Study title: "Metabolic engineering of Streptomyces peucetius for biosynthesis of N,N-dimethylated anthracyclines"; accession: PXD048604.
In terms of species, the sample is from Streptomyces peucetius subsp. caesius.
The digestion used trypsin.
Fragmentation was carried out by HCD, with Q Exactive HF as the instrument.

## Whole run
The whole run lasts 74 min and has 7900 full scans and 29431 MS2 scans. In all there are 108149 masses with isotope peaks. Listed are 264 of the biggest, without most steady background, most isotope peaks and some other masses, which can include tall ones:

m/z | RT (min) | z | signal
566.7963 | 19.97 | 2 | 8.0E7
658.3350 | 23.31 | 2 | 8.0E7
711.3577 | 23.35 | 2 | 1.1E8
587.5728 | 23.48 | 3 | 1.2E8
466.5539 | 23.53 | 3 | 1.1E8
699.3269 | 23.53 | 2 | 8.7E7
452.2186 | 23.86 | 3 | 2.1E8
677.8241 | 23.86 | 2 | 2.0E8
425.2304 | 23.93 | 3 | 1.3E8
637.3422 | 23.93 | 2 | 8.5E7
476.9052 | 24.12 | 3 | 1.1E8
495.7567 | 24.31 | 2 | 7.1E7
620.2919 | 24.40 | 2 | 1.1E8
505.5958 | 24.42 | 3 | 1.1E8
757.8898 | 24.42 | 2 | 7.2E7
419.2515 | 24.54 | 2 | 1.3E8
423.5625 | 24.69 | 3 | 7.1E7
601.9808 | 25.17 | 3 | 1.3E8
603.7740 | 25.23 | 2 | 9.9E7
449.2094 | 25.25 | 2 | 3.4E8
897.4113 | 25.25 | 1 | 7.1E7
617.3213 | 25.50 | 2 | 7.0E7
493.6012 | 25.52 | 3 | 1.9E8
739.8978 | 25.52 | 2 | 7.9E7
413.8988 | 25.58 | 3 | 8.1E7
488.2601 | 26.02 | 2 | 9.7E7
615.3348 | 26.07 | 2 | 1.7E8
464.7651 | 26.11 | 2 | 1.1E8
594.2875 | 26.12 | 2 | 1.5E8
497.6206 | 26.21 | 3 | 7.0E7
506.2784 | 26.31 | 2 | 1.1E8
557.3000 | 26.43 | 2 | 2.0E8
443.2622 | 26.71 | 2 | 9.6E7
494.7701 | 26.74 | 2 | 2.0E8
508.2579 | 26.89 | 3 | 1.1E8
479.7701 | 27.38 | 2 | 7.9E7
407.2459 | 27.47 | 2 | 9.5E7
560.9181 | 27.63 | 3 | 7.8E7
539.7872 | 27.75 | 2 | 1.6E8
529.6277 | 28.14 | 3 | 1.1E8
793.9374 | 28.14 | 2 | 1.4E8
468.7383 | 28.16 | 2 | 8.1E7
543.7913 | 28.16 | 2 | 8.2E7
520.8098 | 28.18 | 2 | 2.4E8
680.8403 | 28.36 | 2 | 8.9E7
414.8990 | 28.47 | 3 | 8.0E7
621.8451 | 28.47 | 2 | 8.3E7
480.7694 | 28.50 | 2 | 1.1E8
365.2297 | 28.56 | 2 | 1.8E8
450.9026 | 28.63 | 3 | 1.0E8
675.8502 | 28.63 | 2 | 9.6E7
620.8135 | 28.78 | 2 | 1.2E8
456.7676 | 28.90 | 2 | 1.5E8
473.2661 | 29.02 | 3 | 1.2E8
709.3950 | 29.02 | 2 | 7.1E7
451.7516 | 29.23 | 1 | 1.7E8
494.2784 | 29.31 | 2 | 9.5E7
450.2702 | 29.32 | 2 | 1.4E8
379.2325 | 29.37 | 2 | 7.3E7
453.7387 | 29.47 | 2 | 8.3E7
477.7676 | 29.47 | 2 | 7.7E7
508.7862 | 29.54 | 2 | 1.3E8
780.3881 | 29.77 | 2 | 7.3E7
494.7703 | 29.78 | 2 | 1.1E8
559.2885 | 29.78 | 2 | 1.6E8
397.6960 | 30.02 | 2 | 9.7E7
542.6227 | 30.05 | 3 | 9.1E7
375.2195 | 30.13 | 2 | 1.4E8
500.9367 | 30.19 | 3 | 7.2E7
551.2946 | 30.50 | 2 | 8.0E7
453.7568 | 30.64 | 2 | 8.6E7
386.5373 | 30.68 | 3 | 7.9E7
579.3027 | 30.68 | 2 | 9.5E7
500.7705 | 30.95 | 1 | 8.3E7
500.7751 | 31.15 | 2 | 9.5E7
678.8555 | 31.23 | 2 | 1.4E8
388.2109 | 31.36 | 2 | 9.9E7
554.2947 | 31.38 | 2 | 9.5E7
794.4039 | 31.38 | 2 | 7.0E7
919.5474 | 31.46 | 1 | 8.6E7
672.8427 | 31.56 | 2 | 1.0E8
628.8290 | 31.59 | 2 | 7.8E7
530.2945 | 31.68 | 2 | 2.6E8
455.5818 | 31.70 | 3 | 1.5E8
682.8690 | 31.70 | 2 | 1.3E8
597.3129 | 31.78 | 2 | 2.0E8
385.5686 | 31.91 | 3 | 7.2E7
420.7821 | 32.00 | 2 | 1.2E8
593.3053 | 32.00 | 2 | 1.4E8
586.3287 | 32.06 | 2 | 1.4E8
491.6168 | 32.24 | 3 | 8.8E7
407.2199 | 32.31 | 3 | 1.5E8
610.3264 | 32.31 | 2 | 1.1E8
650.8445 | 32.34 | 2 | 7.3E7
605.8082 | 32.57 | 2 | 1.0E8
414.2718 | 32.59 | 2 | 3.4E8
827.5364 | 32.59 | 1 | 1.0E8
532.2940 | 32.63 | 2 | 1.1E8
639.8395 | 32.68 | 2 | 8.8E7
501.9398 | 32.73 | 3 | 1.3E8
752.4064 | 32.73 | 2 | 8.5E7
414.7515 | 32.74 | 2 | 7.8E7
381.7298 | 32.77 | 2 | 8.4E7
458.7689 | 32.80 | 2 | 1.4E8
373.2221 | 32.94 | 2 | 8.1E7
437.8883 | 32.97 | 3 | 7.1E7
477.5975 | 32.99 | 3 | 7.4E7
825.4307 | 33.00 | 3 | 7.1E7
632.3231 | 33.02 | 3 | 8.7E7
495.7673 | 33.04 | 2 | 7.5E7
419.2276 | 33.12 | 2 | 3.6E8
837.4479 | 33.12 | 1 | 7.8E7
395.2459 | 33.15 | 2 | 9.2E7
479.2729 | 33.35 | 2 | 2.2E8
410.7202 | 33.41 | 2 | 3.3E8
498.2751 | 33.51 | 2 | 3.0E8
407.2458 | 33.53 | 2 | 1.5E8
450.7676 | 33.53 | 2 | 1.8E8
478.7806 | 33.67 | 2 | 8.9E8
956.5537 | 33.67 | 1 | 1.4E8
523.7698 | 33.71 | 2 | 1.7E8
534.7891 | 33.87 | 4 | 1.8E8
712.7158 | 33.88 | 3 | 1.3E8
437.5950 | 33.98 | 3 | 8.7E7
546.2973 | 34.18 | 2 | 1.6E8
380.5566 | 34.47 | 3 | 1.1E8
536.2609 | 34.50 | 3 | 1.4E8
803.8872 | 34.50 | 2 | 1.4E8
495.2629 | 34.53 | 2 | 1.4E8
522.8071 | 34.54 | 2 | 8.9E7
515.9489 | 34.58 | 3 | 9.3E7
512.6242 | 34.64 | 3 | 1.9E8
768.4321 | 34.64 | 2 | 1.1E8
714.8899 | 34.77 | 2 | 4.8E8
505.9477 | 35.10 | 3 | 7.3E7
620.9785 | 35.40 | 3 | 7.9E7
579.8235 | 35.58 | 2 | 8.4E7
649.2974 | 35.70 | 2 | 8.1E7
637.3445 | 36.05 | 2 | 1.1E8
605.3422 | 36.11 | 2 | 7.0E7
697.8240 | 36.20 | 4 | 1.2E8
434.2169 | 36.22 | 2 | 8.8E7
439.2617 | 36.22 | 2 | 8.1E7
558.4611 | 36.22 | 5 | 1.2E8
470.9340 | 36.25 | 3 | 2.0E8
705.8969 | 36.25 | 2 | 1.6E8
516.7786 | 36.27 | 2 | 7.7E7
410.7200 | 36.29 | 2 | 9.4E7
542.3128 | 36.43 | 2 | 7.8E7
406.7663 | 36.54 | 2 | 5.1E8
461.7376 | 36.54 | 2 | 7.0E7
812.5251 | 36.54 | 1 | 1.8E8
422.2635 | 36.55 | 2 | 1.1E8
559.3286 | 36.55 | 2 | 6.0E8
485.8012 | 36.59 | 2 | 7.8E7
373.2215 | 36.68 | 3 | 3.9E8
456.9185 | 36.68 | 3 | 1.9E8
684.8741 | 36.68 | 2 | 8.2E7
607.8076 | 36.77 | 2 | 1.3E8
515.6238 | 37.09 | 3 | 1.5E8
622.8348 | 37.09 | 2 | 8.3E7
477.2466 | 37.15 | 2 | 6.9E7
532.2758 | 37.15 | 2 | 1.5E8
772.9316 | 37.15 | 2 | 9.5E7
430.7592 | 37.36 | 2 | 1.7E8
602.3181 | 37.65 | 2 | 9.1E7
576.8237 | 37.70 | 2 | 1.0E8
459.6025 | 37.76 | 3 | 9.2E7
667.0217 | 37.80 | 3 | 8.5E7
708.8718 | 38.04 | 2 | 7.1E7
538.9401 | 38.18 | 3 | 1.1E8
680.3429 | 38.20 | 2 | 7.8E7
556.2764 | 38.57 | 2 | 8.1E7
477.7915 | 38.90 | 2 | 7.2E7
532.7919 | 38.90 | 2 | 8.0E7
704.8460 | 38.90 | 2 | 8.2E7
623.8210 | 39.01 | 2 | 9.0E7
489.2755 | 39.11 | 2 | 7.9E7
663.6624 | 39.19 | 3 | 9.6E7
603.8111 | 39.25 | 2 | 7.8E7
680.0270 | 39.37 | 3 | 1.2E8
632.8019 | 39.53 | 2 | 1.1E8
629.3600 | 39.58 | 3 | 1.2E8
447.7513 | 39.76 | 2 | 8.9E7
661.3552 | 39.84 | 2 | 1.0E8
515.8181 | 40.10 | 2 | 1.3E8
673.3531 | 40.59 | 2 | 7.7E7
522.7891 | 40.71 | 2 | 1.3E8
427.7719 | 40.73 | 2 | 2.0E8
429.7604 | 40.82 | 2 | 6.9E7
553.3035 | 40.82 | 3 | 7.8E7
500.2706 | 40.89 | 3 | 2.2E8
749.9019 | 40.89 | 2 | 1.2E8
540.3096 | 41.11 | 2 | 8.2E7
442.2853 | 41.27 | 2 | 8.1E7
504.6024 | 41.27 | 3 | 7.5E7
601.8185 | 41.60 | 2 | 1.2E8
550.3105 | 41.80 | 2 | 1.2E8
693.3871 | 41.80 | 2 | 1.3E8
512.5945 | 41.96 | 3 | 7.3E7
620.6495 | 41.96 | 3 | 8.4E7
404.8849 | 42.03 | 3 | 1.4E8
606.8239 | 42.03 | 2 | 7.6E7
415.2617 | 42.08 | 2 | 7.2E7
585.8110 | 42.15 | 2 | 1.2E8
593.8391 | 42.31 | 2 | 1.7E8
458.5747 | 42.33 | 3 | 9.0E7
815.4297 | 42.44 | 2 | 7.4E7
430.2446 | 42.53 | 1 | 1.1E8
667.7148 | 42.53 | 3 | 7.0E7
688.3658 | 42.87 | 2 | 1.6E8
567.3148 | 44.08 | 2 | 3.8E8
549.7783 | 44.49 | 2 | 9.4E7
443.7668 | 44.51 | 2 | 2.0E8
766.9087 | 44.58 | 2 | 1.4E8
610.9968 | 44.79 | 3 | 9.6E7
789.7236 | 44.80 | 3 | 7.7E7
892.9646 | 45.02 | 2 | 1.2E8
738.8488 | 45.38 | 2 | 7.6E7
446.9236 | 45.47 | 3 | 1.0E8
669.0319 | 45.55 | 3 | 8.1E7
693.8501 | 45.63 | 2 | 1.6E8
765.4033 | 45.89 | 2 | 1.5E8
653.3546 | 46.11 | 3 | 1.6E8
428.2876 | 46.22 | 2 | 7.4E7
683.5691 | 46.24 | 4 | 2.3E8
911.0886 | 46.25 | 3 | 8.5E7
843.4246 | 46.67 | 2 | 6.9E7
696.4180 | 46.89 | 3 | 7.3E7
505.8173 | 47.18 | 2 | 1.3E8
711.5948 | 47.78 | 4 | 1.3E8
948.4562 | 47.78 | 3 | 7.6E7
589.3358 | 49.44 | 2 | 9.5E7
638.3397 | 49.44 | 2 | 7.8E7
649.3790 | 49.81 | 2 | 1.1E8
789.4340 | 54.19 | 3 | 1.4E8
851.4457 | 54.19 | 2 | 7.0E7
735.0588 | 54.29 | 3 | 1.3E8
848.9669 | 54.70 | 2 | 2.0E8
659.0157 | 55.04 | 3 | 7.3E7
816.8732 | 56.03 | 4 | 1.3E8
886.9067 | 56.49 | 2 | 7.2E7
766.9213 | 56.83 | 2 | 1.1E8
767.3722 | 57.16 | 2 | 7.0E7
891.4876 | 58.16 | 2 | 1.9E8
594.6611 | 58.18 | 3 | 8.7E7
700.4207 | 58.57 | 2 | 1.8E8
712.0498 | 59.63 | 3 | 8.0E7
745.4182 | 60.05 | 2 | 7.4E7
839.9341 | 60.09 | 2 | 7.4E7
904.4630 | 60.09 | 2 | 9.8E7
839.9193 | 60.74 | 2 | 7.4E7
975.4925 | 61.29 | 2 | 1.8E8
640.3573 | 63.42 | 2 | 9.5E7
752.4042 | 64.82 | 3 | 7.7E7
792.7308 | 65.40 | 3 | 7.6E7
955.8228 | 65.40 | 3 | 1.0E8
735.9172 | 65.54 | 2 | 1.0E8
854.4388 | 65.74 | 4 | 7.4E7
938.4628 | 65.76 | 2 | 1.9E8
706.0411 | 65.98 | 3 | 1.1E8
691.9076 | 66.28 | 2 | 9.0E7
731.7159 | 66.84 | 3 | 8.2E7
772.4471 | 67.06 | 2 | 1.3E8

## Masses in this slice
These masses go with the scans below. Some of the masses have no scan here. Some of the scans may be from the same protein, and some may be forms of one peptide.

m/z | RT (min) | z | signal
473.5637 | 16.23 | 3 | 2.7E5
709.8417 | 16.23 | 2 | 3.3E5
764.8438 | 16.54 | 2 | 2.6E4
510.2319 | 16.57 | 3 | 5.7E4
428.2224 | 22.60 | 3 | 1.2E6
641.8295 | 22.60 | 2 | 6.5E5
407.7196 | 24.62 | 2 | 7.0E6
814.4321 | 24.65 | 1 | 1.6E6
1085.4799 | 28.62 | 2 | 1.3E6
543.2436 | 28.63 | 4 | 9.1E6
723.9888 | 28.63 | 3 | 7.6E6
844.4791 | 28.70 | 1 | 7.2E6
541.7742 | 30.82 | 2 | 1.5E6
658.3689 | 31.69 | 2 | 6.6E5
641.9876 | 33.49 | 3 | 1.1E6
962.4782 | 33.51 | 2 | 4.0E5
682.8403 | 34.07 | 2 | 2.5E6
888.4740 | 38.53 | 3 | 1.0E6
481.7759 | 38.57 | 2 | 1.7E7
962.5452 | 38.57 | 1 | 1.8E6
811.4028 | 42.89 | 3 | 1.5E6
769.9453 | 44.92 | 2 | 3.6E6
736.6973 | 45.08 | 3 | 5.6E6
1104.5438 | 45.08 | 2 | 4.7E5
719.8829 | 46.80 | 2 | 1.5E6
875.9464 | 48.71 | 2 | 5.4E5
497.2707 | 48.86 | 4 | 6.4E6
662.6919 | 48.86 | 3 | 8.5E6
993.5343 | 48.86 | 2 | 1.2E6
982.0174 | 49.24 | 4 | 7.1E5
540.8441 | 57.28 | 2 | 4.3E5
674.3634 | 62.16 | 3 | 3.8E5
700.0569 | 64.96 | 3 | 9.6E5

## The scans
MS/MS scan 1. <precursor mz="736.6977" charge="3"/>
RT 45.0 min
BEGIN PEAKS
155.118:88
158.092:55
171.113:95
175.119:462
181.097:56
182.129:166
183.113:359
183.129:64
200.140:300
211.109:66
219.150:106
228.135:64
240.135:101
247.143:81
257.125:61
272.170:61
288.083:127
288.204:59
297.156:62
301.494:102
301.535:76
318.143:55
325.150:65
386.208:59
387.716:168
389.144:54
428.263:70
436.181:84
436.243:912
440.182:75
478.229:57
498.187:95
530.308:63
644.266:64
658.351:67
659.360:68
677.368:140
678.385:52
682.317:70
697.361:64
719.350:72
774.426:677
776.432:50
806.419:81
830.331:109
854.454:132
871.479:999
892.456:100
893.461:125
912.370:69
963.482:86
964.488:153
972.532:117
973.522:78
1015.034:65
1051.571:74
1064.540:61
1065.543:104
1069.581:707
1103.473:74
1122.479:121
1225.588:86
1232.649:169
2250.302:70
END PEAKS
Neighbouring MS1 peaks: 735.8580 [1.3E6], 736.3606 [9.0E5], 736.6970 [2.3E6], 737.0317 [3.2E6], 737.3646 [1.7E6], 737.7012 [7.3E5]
Call: QVDDGFGEKYPTPPFQQVR
How sure: 99%
Fragment ions: {"175.119": "y1 +R", "530.308": "y4 +QQV", "677.368": "y5 +F", "774.426": "y6 +P", "387.716": "y6^2", "871.479": "y7 +P", "436.243": "y7^2", "972.532": "y8 +T", "1069.581": "y9 +P", "1232.649": "y10 +Y", "228.135": "b2 +QV", "158.092": "y1-NH3", "854.454": "y7-NH3", "1051.571": "y9-H2O", "211.109": "b2-NH3", "325.150": "b3-H2O", "440.182": "b4-H2O", "498.187": "b5-NH3", "644.266": "b6-H2O", "830.331": "b8-H2O", "1122.479": "b10-NH3", "200.140": "a2", "257.125": "internal-QQ", "288.083": "internal-DDG", "478.229": "internal-GEKY"}

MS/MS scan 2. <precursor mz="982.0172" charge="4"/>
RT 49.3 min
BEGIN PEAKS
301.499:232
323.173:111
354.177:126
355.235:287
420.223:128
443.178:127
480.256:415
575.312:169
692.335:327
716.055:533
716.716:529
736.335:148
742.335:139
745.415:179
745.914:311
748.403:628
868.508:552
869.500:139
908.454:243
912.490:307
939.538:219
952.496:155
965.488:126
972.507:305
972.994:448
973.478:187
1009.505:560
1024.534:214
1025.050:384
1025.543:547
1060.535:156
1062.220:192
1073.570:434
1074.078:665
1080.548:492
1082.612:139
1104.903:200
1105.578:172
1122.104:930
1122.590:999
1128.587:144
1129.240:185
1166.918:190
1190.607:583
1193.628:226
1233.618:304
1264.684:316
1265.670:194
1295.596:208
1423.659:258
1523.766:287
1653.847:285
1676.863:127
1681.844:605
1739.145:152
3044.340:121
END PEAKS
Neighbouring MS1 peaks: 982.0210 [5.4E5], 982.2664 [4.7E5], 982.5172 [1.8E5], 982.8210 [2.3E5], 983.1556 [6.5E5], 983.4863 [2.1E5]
Call: ILQADAELARPSEESAPPPQPTRPAQLPATVPDFTGR isolated at M+1
How sure: 90%
Source protein: AfsR homologue (afsR-p, Q4H0Z2)
Fragment ions: {"480.256": "y4", "692.335": "y6 +PD", "1060.535": "y10", "912.490": "y17^2", "1025.050": "y19^2 +PQ", "1073.570": "y20^2 +P", "716.055": "y20^3", "1122.104": "y21^2 +P", "748.403": "y21^3", "1104.903": "y31^3", "1128.587": "y32^3 +A", "1166.918": "y33^3 +D", "1190.607": "y34^3 +A", "355.235": "b3 +ILQ", "1265.670": "b12", "1523.766": "b14 +EE", "1681.844": "b16 +SA", "1653.847": "a16", "323.173": "internal-PPQ", "420.223": "internal-PPPQ", "443.178": "internal-PSEE", "1025.543": "y19^2 iso1", "1074.078": "y20^2 iso1"}

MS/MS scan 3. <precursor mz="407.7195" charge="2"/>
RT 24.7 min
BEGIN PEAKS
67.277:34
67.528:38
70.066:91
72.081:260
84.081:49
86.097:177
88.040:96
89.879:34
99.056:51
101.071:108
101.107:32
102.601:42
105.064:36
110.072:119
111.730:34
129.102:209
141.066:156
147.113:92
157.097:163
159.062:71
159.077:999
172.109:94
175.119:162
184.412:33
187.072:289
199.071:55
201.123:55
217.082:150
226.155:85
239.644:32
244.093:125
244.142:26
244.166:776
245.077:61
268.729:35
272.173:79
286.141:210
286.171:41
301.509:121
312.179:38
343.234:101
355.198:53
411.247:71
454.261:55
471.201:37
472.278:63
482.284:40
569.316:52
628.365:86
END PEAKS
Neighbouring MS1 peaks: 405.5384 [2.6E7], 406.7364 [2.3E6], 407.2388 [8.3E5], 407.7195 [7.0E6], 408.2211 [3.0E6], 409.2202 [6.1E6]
Call: DAGVEVPK
How sure: 99%
Fragment ions: {"147.113": "y1 +K", "244.166": "y2 +P", "343.234": "y3 +V", "472.278": "y4 +E", "628.365": "y6 +GV", "187.072": "b2 +DA", "244.093": "b3 +G", "129.102": "y1-H2O", "226.155": "y2-H2O", "454.261": "y4-H2O", "88.040": "a1", "159.077": "a2", "157.097": "internal-GV", "286.141": "internal-GVE", "70.066": "imm(P)", "72.081": "imm(V)", "84.081": "imm(K-NH3)", "101.107": "imm(K)"}

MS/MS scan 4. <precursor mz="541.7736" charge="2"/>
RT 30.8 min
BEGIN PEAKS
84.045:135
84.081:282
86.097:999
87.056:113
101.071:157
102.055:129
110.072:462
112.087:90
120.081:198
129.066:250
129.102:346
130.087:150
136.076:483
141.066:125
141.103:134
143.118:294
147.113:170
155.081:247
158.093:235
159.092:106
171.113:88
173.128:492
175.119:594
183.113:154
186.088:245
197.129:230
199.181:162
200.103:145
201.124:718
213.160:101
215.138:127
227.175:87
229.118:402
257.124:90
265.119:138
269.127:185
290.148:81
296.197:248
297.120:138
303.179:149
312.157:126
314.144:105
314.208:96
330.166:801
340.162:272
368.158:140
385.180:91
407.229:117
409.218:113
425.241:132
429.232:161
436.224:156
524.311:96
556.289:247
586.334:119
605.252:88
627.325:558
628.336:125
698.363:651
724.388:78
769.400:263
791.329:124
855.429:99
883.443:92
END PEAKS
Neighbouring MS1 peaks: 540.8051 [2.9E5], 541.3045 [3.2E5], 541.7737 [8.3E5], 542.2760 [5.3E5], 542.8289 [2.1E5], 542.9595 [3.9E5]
Call: AGANAAAFYAR
How sure: 99%
Source protein: Acyl-CoA dehydrogenase family protein (OGH68_26905, A0ABY6ICJ5)
Fragment ions: {"175.119": "y1 +R", "409.218": "y3 +YA", "556.289": "y4 +F", "627.325": "y5 +A", "698.363": "y6 +A", "769.400": "y7 +A", "883.443": "y8 +N", "129.066": "b2 +AG", "200.103": "b3 +A", "314.144": "b4 +N", "385.180": "b5 +A", "158.093": "y1-NH3", "297.120": "b4-NH3", "368.158": "b5-NH3", "101.071": "a2", "257.124": "internal-ANA", "290.148": "internal-AAF", "87.056": "imm(N)", "112.087": "imm(R-NH3)", "120.081": "imm(F)", "136.076": "imm(Y)"}

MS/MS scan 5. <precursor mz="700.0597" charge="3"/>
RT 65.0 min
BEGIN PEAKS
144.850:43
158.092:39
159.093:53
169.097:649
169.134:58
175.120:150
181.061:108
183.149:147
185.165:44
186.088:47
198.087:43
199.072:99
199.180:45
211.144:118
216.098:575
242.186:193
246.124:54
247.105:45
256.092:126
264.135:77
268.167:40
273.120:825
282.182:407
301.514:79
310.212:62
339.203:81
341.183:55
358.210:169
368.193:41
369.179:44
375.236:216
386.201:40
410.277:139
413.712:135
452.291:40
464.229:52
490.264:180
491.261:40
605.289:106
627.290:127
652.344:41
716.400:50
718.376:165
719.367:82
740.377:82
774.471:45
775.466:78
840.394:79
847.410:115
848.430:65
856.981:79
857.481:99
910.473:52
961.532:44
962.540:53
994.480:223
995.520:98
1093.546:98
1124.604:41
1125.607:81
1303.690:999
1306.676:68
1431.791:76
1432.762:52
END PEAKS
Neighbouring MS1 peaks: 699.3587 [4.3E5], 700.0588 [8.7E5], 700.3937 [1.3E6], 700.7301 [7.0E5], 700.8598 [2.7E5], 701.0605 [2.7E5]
Call: SQGLPALKPIVFELDDSLR
How sure: 99%
Fragment ions: {"175.120": "y1 +R", "375.236": "y3 +SL", "490.264": "y4 +D", "605.289": "y5 +D", "718.376": "y6 +L", "847.410": "y7 +E", "994.480": "y8 +F", "1093.546": "y9 +V", "1303.690": "y11 +PI", "652.344": "y11^2", "1431.791": "y12 +K", "716.400": "y12^2", "856.981": "y15^2 +PAL", "216.098": "b2 +SQ", "273.120": "b3 +G", "386.201": "b4 +L", "962.540": "b18^2", "158.092": "y1-NH3", "358.210": "y3-NH3", "198.087": "b2-H2O", "199.072": "b2-NH3", "256.092": "b3-NH3", "368.193": "b4-H2O", "369.179": "b4-NH3", "169.097": "internal-PA", "183.149": "internal-LP-CO", "186.088": "internal-QG", "211.144": "internal-LP", "242.186": "internal-LK", "268.167": "internal-GLP", "282.182": "internal-LPA", "310.212": "internal-PIV", "339.203": "internal-GLPA", "410.277": "internal-PALK", "857.481": "y15^2 iso1"}

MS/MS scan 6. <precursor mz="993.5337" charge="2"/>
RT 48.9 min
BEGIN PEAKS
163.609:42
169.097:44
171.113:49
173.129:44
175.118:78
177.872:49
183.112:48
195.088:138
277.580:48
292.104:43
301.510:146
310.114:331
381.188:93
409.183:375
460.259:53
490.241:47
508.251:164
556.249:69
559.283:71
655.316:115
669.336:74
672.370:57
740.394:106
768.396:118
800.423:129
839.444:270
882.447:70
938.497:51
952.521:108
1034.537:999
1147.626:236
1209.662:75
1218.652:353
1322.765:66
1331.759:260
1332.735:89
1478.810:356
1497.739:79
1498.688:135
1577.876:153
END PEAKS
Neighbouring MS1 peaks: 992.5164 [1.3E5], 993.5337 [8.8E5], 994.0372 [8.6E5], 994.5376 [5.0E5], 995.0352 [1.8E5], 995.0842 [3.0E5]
Call: GHDVVFLALPHGESAPLAR
How sure: 99%
Fragment ions: {"175.118": "y1 +R", "800.423": "y8", "1034.537": "y10 +PH", "1147.626": "y11 +L", "1218.652": "y12 +A", "1331.759": "y13 +L", "1478.810": "y14 +F", "1577.876": "y15 +V", "195.088": "b2 +GH", "310.114": "b3 +D", "409.183": "b4 +V", "508.251": "b5 +V", "655.316": "b6 +F", "768.396": "b7 +L", "839.444": "b8 +A", "952.521": "b9 +L", "292.104": "b3-H2O", "490.241": "b5-H2O", "381.188": "a4", "169.097": "internal-AP"}

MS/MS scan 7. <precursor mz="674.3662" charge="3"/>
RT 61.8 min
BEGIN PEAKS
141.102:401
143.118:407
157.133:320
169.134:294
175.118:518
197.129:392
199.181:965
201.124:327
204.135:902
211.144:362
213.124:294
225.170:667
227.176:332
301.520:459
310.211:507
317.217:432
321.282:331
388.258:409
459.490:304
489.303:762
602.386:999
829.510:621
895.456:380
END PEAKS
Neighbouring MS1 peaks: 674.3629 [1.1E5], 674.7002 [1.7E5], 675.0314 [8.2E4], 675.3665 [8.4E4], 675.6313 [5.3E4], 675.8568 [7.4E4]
Call: no peptide assigned

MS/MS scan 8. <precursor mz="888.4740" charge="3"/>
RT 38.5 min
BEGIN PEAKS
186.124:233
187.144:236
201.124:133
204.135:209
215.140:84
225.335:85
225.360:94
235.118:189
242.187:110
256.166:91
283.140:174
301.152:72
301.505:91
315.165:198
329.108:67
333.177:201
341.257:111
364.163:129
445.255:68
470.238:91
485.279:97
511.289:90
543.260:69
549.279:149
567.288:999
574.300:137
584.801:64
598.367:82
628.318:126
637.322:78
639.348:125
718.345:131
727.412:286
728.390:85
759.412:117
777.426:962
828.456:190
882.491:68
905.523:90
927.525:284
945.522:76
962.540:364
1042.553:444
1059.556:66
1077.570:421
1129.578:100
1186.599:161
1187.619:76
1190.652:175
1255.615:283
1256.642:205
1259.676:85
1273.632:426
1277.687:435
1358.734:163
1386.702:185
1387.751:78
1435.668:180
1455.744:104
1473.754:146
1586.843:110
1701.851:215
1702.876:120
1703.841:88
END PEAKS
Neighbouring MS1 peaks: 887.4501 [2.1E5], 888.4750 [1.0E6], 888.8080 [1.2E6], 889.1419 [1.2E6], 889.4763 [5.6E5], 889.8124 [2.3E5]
Call: TINRLETVDSGSISIDGKPLPHEGK
How sure: 99%
Fragment ions: {"204.135": "y2 +GK", "333.177": "y3 +E", "470.238": "y4 +H", "567.288": "y5 +P", "777.426": "y7 +PL", "905.523": "y8 +K", "962.540": "y9 +G", "1077.570": "y10 +D", "1190.652": "y11 +I", "1277.687": "y12 +S", "639.348": "y12^2", "215.140": "b2 +TI", "485.279": "b4 +NR", "598.367": "b5 +L", "727.412": "b6 +E", "828.456": "b7 +T", "927.525": "b8 +V", "1042.553": "b9 +D", "1129.578": "b10 +S", "1186.599": "b11 +G", "1273.632": "b12 +S", "637.322": "b12^2", "1386.702": "b13 +I", "1473.754": "b14 +S", "1586.843": "b15 +I", "1701.851": "b16 +D", "186.124": "y2-H2O", "315.165": "y3-H2O", "549.279": "y5-H2O", "759.412": "y7-H2O", "945.522": "y9-NH3", "1059.556": "y10-H2O", "1259.676": "y12-H2O", "584.801": "b11-H2O^2", "1255.615": "b12-H2O", "628.318": "b12-H2O^2", "1455.744": "b14-H2O", "187.144": "a2", "1358.734": "a13", "201.124": "internal-TV", "235.118": "internal-PH", "301.152": "internal-DGK", "364.163": "internal-PHE", "445.255": "internal-PLPH", "574.300": "internal-PLPHE"}

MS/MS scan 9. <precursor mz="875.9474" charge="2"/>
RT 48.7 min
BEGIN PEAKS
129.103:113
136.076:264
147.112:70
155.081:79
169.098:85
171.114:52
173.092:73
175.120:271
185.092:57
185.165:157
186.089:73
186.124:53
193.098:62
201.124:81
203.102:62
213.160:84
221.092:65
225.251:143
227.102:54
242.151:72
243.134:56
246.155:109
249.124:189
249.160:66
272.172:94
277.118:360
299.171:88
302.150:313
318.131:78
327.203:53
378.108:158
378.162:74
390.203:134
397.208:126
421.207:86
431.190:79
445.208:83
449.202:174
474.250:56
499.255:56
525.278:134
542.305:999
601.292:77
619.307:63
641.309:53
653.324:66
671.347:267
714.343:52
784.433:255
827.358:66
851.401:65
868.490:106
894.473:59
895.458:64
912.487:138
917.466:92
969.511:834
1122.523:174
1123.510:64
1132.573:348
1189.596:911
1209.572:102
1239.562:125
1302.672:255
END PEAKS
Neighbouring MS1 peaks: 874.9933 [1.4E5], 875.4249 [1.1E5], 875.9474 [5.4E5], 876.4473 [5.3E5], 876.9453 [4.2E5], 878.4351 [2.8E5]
Call: ATFELGYGQLEPAQAR
How sure: 99%
Source protein: AfsR homologue (afsR-p, Q4H0Z2)
Fragment ions: {"175.120": "y1 +R", "246.155": "y2 +A", "542.305": "y5 +PAQ", "671.347": "y6 +E", "784.433": "y7 +L", "912.487": "y8 +Q", "969.511": "y9 +G", "1132.573": "y10 +Y", "1189.596": "y11 +G", "1302.672": "y12 +L", "173.092": "b2 +AT", "449.202": "b4 +FE", "619.307": "b6 +LG", "1209.572": "b11", "525.278": "y5-NH3", "894.473": "y8-H2O", "895.458": "y8-NH3", "155.081": "b2-H2O", "302.150": "b3-H2O", "431.190": "b4-H2O", "601.292": "b6-H2O", "421.207": "a4", "169.098": "internal-PA", "171.114": "internal-LG", "186.089": "internal-GQ", "193.098": "internal-GY-CO", "221.092": "internal-GY", "227.102": "internal-EP", "242.151": "internal-QL", "243.134": "internal-EL", "249.124": "internal-TF", "277.118": "internal-FE", "299.171": "internal-GQL", "390.203": "internal-FEL", "136.076": "imm(Y)"}

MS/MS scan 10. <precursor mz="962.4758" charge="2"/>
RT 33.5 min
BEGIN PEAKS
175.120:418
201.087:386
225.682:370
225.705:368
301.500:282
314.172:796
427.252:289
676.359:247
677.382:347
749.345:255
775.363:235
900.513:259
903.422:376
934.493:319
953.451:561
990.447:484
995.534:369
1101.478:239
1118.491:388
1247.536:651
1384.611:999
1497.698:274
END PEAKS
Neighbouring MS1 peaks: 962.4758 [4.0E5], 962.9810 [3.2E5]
Call: EALLLHEQSGAAEAEEAR
How sure: 99%
Source protein: AfsR homologue (afsR-p, Q4H0Z2)
Fragment ions: {"175.120": "y1 +R", "775.363": "y7", "903.422": "y9 +GA", "990.447": "y10 +S", "1118.491": "y11 +Q", "1247.536": "y12 +E", "1384.611": "y13 +H", "1497.698": "y14 +L", "749.345": "y14^2", "201.087": "b2 +EA", "314.172": "b3 +L", "427.252": "b4 +L", "934.493": "b8", "1101.478": "y11-NH3", "953.451": "p-H2O^2"}

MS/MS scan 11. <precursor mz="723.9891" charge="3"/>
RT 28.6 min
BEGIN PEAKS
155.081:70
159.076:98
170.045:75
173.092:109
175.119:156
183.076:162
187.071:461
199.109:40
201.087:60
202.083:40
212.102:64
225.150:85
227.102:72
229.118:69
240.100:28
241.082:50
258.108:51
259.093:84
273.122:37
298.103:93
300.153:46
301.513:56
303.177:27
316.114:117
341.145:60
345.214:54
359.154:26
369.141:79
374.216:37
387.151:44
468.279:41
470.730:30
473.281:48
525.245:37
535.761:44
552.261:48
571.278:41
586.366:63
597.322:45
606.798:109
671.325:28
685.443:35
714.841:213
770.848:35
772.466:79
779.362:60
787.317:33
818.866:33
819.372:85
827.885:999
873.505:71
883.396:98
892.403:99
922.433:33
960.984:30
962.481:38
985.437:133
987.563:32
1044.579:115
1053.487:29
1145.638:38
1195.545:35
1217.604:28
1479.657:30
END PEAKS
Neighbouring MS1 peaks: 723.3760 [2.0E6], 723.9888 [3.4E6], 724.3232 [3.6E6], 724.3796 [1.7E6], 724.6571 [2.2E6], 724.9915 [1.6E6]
Call: EAGEEPESEAAMAAAEEHRR
How sure: 99%
Fragment ions: {"175.119": "y1 +R", "468.279": "y3 +HR", "597.322": "y4 +E", "535.761": "y9^2", "571.278": "y10^2 +A", "606.798": "y11^2 +A", "671.325": "y12^2 +E", "714.841": "y13^2 +S", "779.362": "y14^2 +E", "827.885": "y15^2 +P", "892.403": "y16^2 +E", "985.437": "y18^2 +GE", "201.087": "b2 +EA", "258.108": "b3 +G", "387.151": "b4 +E", "1053.487": "y9-NH3", "770.848": "y14-NH3^2", "819.372": "y15-NH3^2", "883.396": "y16-H2O^2", "183.076": "b2-H2O", "240.100": "b3-H2O", "369.141": "b4-H2O", "173.092": "a2", "359.154": "a4", "159.076": "internal-GE-CO", "187.071": "internal-GE", "199.109": "internal-EP-CO", "227.102": "internal-EP", "241.082": "internal-EE-H2O", "259.093": "internal-EE", "298.103": "internal-GEE-H2O", "316.114": "internal-GEE"}

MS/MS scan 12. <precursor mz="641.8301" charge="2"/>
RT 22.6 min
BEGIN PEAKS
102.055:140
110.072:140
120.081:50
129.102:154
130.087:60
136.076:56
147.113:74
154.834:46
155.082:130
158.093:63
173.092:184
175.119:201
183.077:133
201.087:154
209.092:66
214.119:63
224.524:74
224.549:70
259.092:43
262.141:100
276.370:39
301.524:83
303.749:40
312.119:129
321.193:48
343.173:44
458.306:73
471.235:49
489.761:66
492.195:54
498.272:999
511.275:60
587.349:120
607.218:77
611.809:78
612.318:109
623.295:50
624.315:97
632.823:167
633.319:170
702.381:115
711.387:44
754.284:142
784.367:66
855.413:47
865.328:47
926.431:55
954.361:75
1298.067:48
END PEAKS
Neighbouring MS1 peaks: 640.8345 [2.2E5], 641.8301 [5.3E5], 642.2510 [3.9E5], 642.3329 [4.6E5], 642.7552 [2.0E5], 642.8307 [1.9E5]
Call: ATDHRDELLGR
How sure: 90%
Fragment ions: {"175.119": "y1 +R", "458.306": "y4 +LLG", "587.349": "y5 +E", "702.381": "y6 +D", "498.272": "y8^2 +HR", "173.092": "b2 +AT", "158.093": "y1-NH3", "489.761": "y8-NH3^2", "155.082": "b2-H2O", "632.823": "p-H2O^2", "633.319": "p-NH3^2", "102.055": "imm(E)", "110.072": "imm(H)"}

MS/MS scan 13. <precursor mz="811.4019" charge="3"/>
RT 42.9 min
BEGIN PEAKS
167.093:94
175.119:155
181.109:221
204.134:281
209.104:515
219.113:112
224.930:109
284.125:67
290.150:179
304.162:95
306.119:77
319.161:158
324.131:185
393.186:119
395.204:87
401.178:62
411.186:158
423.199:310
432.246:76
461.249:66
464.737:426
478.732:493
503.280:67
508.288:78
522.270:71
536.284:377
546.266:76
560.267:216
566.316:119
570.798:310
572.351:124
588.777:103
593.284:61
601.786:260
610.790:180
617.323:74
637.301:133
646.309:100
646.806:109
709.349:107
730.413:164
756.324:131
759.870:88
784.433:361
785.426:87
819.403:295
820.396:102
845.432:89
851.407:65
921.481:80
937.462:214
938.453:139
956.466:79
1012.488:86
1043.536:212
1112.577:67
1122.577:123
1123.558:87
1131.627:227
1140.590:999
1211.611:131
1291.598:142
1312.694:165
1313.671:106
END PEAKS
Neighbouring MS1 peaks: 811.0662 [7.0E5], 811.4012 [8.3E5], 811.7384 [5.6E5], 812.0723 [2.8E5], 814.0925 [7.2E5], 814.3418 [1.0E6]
Call: HADVLPEGHYTAPPTDLNALDGK isolated at M+1
How sure: 99%
Fragment ions: {"204.134": "y2 +GK", "319.161": "y3 +D", "432.246": "y4 +L", "503.280": "y5 +A", "617.323": "y6 +N", "730.413": "y7 +L", "845.432": "y8 +D", "1043.536": "y10 +PT", "522.270": "y10^2", "1140.590": "y11 +P", "570.798": "y11^2", "1211.611": "y12 +A", "1312.694": "y13 +T", "209.104": "b2 +HA", "324.131": "b3 +D", "423.199": "b4 +V", "536.284": "b5 +L", "819.403": "b8 +PEG", "956.466": "b9 +H", "478.732": "b9^2", "560.267": "b10^2 +Y", "610.790": "b11^2 +T", "1291.598": "b12 +A", "646.309": "b12^2", "851.407": "b16^2", "464.737": "y9-H2O^2", "1122.577": "y11-H2O", "1123.558": "y11-NH3", "306.119": "b3-H2O", "938.453": "b9-H2O", "601.786": "b11-H2O^2", "637.301": "b12-H2O^2", "181.109": "a2", "395.204": "a4", "508.288": "a5", "284.125": "internal-PEG", "411.186": "internal-PPTD", "646.806": "b12^2 iso1"}

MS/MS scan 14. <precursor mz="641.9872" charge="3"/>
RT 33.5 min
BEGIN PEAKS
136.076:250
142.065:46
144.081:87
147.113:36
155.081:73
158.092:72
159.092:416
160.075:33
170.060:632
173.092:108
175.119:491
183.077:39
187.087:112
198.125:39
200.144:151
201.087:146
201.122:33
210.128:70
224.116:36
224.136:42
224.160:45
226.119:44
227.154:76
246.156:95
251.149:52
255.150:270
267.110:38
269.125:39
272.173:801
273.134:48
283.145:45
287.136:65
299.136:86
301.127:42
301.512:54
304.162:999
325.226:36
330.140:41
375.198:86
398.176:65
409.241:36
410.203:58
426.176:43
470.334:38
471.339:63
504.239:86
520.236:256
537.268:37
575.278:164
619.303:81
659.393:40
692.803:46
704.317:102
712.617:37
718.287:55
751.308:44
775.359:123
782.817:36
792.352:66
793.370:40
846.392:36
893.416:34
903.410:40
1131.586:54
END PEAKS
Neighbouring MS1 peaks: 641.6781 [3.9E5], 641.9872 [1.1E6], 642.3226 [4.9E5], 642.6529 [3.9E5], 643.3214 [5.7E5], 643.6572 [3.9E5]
The same neutral mass as scan 10, in a different charge state and at about the same time. Shared peaks include that scan's b2, y1, y7 and y9.
Call: EALLLHEQSGAAEAEEAR
How sure: 99%
Source protein: AfsR homologue (afsR-p, Q4H0Z2)
Fragment ions: {"175.119": "y1 +R", "246.156": "y2 +A", "375.198": "y3 +E", "504.239": "y4 +E", "575.278": "y5 +A", "704.317": "y6 +E", "775.359": "y7 +A", "846.392": "y8 +A", "903.410": "y9 +G", "692.803": "y13^2", "201.087": "b2 +EA", "158.092": "y1-NH3", "183.077": "b2-H2O", "409.241": "b4-H2O", "659.393": "b6-H2O", "1131.586": "b11-H2O", "173.092": "a2", "287.136": "internal-SGAA"}

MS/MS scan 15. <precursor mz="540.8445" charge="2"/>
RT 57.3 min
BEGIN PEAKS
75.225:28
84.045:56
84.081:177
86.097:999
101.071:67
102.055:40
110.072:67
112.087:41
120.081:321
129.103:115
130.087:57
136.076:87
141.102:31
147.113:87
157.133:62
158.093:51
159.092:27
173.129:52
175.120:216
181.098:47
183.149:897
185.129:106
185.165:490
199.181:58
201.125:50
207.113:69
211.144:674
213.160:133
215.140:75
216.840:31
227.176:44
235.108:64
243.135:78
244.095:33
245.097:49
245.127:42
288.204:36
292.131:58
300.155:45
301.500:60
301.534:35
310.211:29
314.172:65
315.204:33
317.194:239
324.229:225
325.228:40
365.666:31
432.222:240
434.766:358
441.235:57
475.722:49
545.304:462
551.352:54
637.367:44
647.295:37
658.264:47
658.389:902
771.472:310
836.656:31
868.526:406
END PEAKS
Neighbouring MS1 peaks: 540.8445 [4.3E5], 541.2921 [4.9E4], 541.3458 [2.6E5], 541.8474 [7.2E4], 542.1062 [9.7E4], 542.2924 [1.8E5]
Call: LVPLLLDAAR
How sure: 99%
Source protein: UL36 very large tegument protein (OGH68_30770, A0ABY6IGW0)
Fragment ions: {"175.120": "y1 +R", "317.194": "y3 +AA", "432.222": "y4 +D", "545.304": "y5 +L", "658.389": "y6 +L", "771.472": "y7 +L", "868.526": "y8 +P", "434.766": "y8^2", "213.160": "b2 +LV", "310.211": "b3 +P", "158.093": "y1-NH3", "185.165": "a2", "183.149": "internal-PL-CO", "199.181": "internal-LL-CO", "211.144": "internal-PL", "227.176": "internal-LL", "300.155": "internal-LDA", "324.229": "internal-PLL", "86.097": "imm(L/I)", "112.087": "imm(R-NH3)"}

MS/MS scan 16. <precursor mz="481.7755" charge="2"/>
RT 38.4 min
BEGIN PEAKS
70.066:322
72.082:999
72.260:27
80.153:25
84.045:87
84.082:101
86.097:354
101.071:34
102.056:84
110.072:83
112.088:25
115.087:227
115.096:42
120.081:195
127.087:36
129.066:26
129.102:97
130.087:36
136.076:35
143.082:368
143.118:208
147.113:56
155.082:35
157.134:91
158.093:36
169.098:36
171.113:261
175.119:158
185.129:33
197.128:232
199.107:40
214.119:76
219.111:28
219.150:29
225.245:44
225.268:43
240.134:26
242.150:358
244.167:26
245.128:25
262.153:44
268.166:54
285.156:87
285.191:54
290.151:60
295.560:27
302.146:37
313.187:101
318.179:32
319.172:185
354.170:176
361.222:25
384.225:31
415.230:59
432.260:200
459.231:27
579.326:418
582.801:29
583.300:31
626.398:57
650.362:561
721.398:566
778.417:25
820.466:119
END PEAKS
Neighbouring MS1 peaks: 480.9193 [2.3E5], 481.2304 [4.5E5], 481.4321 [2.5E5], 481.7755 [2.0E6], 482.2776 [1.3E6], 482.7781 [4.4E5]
Call: AAVAAFIGSR
How sure: 99%
Fragment ions: {"175.119": "y1 +R", "262.153": "y2 +S", "319.172": "y3 +G", "432.260": "y4 +I", "579.326": "y5 +F", "650.362": "y6 +A", "721.398": "y7 +A", "820.466": "y8 +V", "143.082": "b2 +AA", "242.150": "b3 +V", "313.187": "b4 +A", "384.225": "b5 +A", "158.093": "y1-NH3", "245.128": "y2-NH3", "302.146": "y3-NH3", "415.230": "y4-NH3", "115.087": "a2", "285.191": "a4", "143.118": "internal-AV-CO", "171.113": "internal-AV", "219.111": "internal-AF", "290.151": "internal-AAF", "318.179": "internal-FIG", "72.082": "imm(V)", "86.097": "imm(L/I)", "112.088": "imm(R-NH3)", "120.081": "imm(F)"}

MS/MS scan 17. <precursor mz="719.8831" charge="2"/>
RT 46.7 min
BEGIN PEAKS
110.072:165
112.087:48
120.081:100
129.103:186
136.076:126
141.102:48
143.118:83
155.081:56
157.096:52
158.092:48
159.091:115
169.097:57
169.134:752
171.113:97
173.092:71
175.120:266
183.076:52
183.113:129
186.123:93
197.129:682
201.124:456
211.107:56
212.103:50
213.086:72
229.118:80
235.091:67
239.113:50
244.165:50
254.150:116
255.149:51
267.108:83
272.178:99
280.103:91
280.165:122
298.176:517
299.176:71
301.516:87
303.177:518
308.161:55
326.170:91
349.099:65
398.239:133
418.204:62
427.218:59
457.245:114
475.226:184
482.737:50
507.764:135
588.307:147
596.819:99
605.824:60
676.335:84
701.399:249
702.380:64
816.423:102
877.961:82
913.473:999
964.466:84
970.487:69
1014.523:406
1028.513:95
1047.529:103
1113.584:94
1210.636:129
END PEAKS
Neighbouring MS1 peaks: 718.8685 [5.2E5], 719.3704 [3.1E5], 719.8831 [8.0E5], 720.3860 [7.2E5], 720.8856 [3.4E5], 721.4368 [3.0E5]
Call: EVPVTPDLLGN(+0.98)GAR
How sure: 99%
Fragment ions: {"175.120": "y1 +R", "303.177": "y3 +GA", "418.204": "y4 +N(+0.98)", "475.226": "y5 +G", "588.307": "y6 +L", "701.399": "y7 +L", "816.423": "y8 +D", "913.473": "y9 +P", "457.245": "y9^2", "1014.523": "y10 +T", "507.764": "y10^2", "1113.584": "y11 +V", "1210.636": "y12 +P", "605.824": "y12^2", "229.118": "b2 +EV", "326.170": "b3 +P", "158.092": "y1-NH3", "596.819": "y12-H2O^2", "211.107": "b2-H2O", "308.161": "b3-H2O", "201.124": "a2", "298.176": "a3", "143.118": "internal-LG-CO", "169.134": "internal-VP-CO", "171.113": "internal-LG", "197.129": "internal-VP", "213.086": "internal-PD", "427.218": "internal-TPDL", "112.087": "imm(R-NH3)"}

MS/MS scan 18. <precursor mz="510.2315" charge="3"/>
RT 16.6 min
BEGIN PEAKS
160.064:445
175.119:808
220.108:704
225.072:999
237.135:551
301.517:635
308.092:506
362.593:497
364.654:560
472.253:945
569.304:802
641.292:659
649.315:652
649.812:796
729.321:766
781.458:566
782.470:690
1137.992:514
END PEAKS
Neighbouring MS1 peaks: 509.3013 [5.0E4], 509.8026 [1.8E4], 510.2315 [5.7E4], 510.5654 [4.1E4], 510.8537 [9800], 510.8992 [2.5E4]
Call: AC(+57.02)AERDEQPPAER
How sure: 90%
Source protein: AfsR homologue (afsR-p, Q4H0Z2)
Fragment ions: {"175.119": "y1 +R", "472.253": "y4 +PAE", "569.304": "y5 +P", "649.315": "y11^2", "729.321": "y12^2 +C(+57.02)", "649.812": "y11^2 iso1"}

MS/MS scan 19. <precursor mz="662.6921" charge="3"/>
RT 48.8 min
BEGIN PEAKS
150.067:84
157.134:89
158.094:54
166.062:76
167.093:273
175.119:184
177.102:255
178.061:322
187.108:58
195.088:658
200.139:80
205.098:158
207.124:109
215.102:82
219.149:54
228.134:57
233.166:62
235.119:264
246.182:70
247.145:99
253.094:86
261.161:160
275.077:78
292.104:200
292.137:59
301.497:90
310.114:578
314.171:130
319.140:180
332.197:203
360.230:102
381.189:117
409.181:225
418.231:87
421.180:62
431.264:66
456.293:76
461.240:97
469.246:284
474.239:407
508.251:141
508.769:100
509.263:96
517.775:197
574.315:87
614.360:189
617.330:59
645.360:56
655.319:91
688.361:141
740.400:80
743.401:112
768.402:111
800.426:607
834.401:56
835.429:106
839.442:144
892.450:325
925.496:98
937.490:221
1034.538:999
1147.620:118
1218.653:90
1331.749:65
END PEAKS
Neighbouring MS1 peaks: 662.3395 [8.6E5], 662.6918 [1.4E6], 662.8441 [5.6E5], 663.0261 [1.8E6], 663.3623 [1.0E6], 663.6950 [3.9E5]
Same neutral mass as scan 6, in a different charge state and at about the same time. Recurring here: scan 6's b7, b8, y1, y8, y10, y11, y12 and y13.
Call: GHDVVFLALPHGESAPLAR
How sure: 99%
Fragment ions: {"175.119": "y1 +R", "456.293": "y4 +PLA", "614.360": "y6 +SA", "743.401": "y7 +E", "800.426": "y8 +G", "937.490": "y9 +H", "469.246": "y9^2", "1034.538": "y10 +P", "517.775": "y10^2", "1147.620": "y11 +L", "574.315": "y11^2", "1218.653": "y12 +A", "1331.749": "y13 +L", "195.088": "b2 +GH", "310.114": "b3 +D", "409.181": "b4 +V", "205.098": "b4^2", "508.251": "b5 +V", "655.319": "b6 +F", "768.402": "b7 +L", "839.442": "b8 +A", "158.094": "y1-NH3", "508.769": "y10-H2O^2", "509.263": "y10-NH3^2", "292.104": "b3-H2O", "167.093": "a2", "381.189": "a4", "187.108": "internal-DV-CO", "207.124": "internal-PH-CO", "215.102": "internal-DV", "219.149": "internal-VF-CO", "233.166": "internal-FL-CO", "235.119": "internal-PH", "247.145": "internal-VF", "253.094": "internal-HD", "261.161": "internal-FL", "314.171": "internal-DVV", "332.197": "internal-FLA", "360.230": "internal-VFL", "421.180": "internal-PHGE", "431.264": "internal-VFLA", "461.240": "internal-DVVF"}
Probably mixed in: GFNLGFAAQGDVK, 2+, precursor 662.34. Ions: y2 246.182, b3 319.140, y4 418.231, y6 617.330, y7 688.361, y8 835.429, y9 892.450

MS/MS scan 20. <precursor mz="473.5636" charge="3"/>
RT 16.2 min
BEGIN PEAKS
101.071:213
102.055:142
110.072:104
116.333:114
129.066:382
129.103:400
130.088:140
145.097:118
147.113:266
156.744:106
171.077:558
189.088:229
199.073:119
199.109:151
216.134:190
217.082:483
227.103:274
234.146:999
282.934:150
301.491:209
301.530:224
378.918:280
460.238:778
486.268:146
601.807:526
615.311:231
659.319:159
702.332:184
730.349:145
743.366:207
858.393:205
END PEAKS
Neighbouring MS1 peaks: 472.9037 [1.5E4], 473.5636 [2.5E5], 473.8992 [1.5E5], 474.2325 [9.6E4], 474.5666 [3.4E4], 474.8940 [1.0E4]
Call: TDVRTEEQPESK
How sure: 99%
Fragment ions: {"147.113": "y1 +K", "234.146": "y2 +S", "460.238": "y4 +PE", "601.807": "y10^2", "659.319": "y11^2 +D", "217.082": "b2 +TD", "702.332": "b6", "129.103": "y1-H2O", "130.088": "y1-NH3", "216.134": "y2-H2O", "199.073": "b2-H2O", "189.088": "a2", "199.109": "internal-PE-CO", "227.103": "internal-PE", "486.268": "internal-VRTE", "101.071": "imm(Q)", "102.055": "imm(E)"}

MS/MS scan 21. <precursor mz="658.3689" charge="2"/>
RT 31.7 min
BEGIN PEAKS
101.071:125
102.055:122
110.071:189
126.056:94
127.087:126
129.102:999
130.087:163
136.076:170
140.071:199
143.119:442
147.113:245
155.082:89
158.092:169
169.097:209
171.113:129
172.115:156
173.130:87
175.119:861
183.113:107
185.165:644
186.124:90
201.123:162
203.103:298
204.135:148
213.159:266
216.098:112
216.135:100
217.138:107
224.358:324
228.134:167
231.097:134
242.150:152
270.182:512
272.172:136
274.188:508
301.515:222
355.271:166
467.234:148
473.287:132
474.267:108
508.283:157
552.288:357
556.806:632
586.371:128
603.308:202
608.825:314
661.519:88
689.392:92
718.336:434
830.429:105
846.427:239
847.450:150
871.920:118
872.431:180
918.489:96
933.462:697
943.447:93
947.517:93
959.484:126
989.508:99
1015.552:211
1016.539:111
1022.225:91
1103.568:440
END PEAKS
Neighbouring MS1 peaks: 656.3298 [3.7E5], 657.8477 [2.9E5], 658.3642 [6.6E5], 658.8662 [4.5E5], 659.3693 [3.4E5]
Call: VLGLSKDEAEVR
How sure: 99%
Fragment ions: {"175.119": "y1 +R", "274.188": "y2 +V", "474.267": "y4 +AE", "603.308": "y5 +E", "718.336": "y6 +D", "846.427": "y7 +K", "933.462": "y8 +S", "467.234": "y8^2", "1103.568": "y10 +GL", "552.288": "y10^2", "608.825": "y11^2 +L", "213.159": "b2 +VL", "270.182": "b3 +G", "158.092": "y1-NH3", "185.165": "a2", "143.119": "internal-LG-CO", "171.113": "internal-LG", "173.130": "internal-LS-CO", "183.113": "internal-LS-H2O", "201.123": "internal-LS", "216.135": "internal-SK", "102.055": "imm(E)"}

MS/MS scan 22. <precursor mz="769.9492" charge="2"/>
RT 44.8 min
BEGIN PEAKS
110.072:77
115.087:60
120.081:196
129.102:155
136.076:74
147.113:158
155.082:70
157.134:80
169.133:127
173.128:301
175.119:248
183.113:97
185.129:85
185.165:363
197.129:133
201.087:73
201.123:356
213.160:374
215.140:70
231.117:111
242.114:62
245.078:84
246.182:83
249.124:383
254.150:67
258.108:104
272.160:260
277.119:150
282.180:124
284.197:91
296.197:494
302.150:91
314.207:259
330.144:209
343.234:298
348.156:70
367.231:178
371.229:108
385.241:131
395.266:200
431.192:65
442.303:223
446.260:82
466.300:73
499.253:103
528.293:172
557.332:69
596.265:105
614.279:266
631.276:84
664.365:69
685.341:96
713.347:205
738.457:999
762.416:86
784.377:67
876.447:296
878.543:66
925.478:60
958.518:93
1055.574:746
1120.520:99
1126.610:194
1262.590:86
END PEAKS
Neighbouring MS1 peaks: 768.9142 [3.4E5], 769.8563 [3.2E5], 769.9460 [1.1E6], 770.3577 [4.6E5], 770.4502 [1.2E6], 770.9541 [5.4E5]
Call: LVTVAPGSSGIDVPVK
How sure: 90%
Fragment ions: {"147.113": "y1 +K", "246.182": "y2 +V", "343.234": "y3 +P", "442.303": "y4 +V", "557.332": "y5 +D", "958.518": "y10", "1055.574": "y11 +P", "528.293": "y11^2", "1126.610": "y12 +A", "213.160": "b2 +LV", "314.207": "b3 +T", "129.102": "y1-H2O", "296.197": "b3-H2O", "395.266": "b4-H2O", "466.300": "b5-H2O", "185.165": "a2", "242.114": "internal-PGS", "254.150": "internal-TVA-H2O", "272.160": "internal-TVA", "371.229": "internal-VTVA", "499.253": "internal-PGSSGI"}

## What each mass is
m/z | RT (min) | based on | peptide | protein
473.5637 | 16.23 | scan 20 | TDVRTEEQPESK | -
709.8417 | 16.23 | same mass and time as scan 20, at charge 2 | TDVRTEEQPESK | -
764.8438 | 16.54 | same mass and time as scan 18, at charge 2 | AC(+57.02)AERDEQPPAER | afsR-p
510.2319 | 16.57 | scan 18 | AC(+57.02)AERDEQPPAER | afsR-p
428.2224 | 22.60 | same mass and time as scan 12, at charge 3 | ATDHRDELLGR | -
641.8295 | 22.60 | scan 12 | ATDHRDELLGR | -
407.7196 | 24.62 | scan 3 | DAGVEVPK | -
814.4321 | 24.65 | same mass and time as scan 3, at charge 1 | DAGVEVPK | -
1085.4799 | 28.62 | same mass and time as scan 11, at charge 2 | EAGEEPESEAAMAAAEEHRR | -
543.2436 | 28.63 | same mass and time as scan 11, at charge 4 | EAGEEPESEAAMAAAEEHRR | -
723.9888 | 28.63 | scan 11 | EAGEEPESEAAMAAAEEHRR | -
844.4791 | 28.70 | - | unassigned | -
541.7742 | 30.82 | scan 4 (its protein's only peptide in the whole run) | AGANAAAFYAR | Acyl-CoA dehydrogenase family protein (A0ABY6ICJ5) (rests on one peptide)
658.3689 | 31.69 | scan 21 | VLGLSKDEAEVR | -
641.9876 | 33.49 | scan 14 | EALLLHEQSGAAEAEEAR | afsR-p
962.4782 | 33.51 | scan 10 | EALLLHEQSGAAEAEEAR | afsR-p
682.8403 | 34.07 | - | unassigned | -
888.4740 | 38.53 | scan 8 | TINRLETVDSGSISIDGKPLPHEGK | -
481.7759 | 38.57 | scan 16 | AAVAAFIGSR | -
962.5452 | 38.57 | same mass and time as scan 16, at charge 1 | AAVAAFIGSR | -
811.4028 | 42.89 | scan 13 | HADVLPEGHYTAPPTDLNALDGK isolated at M+1 | -
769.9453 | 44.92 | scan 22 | LVTVAPGSSGIDVPVK | -
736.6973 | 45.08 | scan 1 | QVDDGFGEKYPTPPFQQVR | -
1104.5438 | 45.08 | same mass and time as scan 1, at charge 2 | QVDDGFGEKYPTPPFQQVR | -
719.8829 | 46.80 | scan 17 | EVPVTPDLLGN(+0.98)GAR | -
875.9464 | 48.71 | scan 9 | ATFELGYGQLEPAQAR | afsR-p
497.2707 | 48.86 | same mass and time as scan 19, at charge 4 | GHDVVFLALPHGESAPLAR | -
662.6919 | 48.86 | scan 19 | GHDVVFLALPHGESAPLAR | -
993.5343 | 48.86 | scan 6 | GHDVVFLALPHGESAPLAR | -
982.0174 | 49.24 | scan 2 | ILQADAELARPSEESAPPPQPTRPAQLPATVPDFTGR isolated at M+1 | afsR-p
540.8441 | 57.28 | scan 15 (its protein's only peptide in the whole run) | LVPLLLDAAR | UL36 very large tegument protein (A0ABY6IGW0) (rests on one peptide)
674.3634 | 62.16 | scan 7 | unassigned | -
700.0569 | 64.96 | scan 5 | SQGLPALKPIVFELDDSLR | -

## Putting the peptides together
- Scans 2, 9, 10, 14 and 18: 4 peptides of AfsR homologue (afsR-p, Q4H0Z2). These scans cover residues 259-295, 526-541, 603-615 and 955-972 of its 982 residues.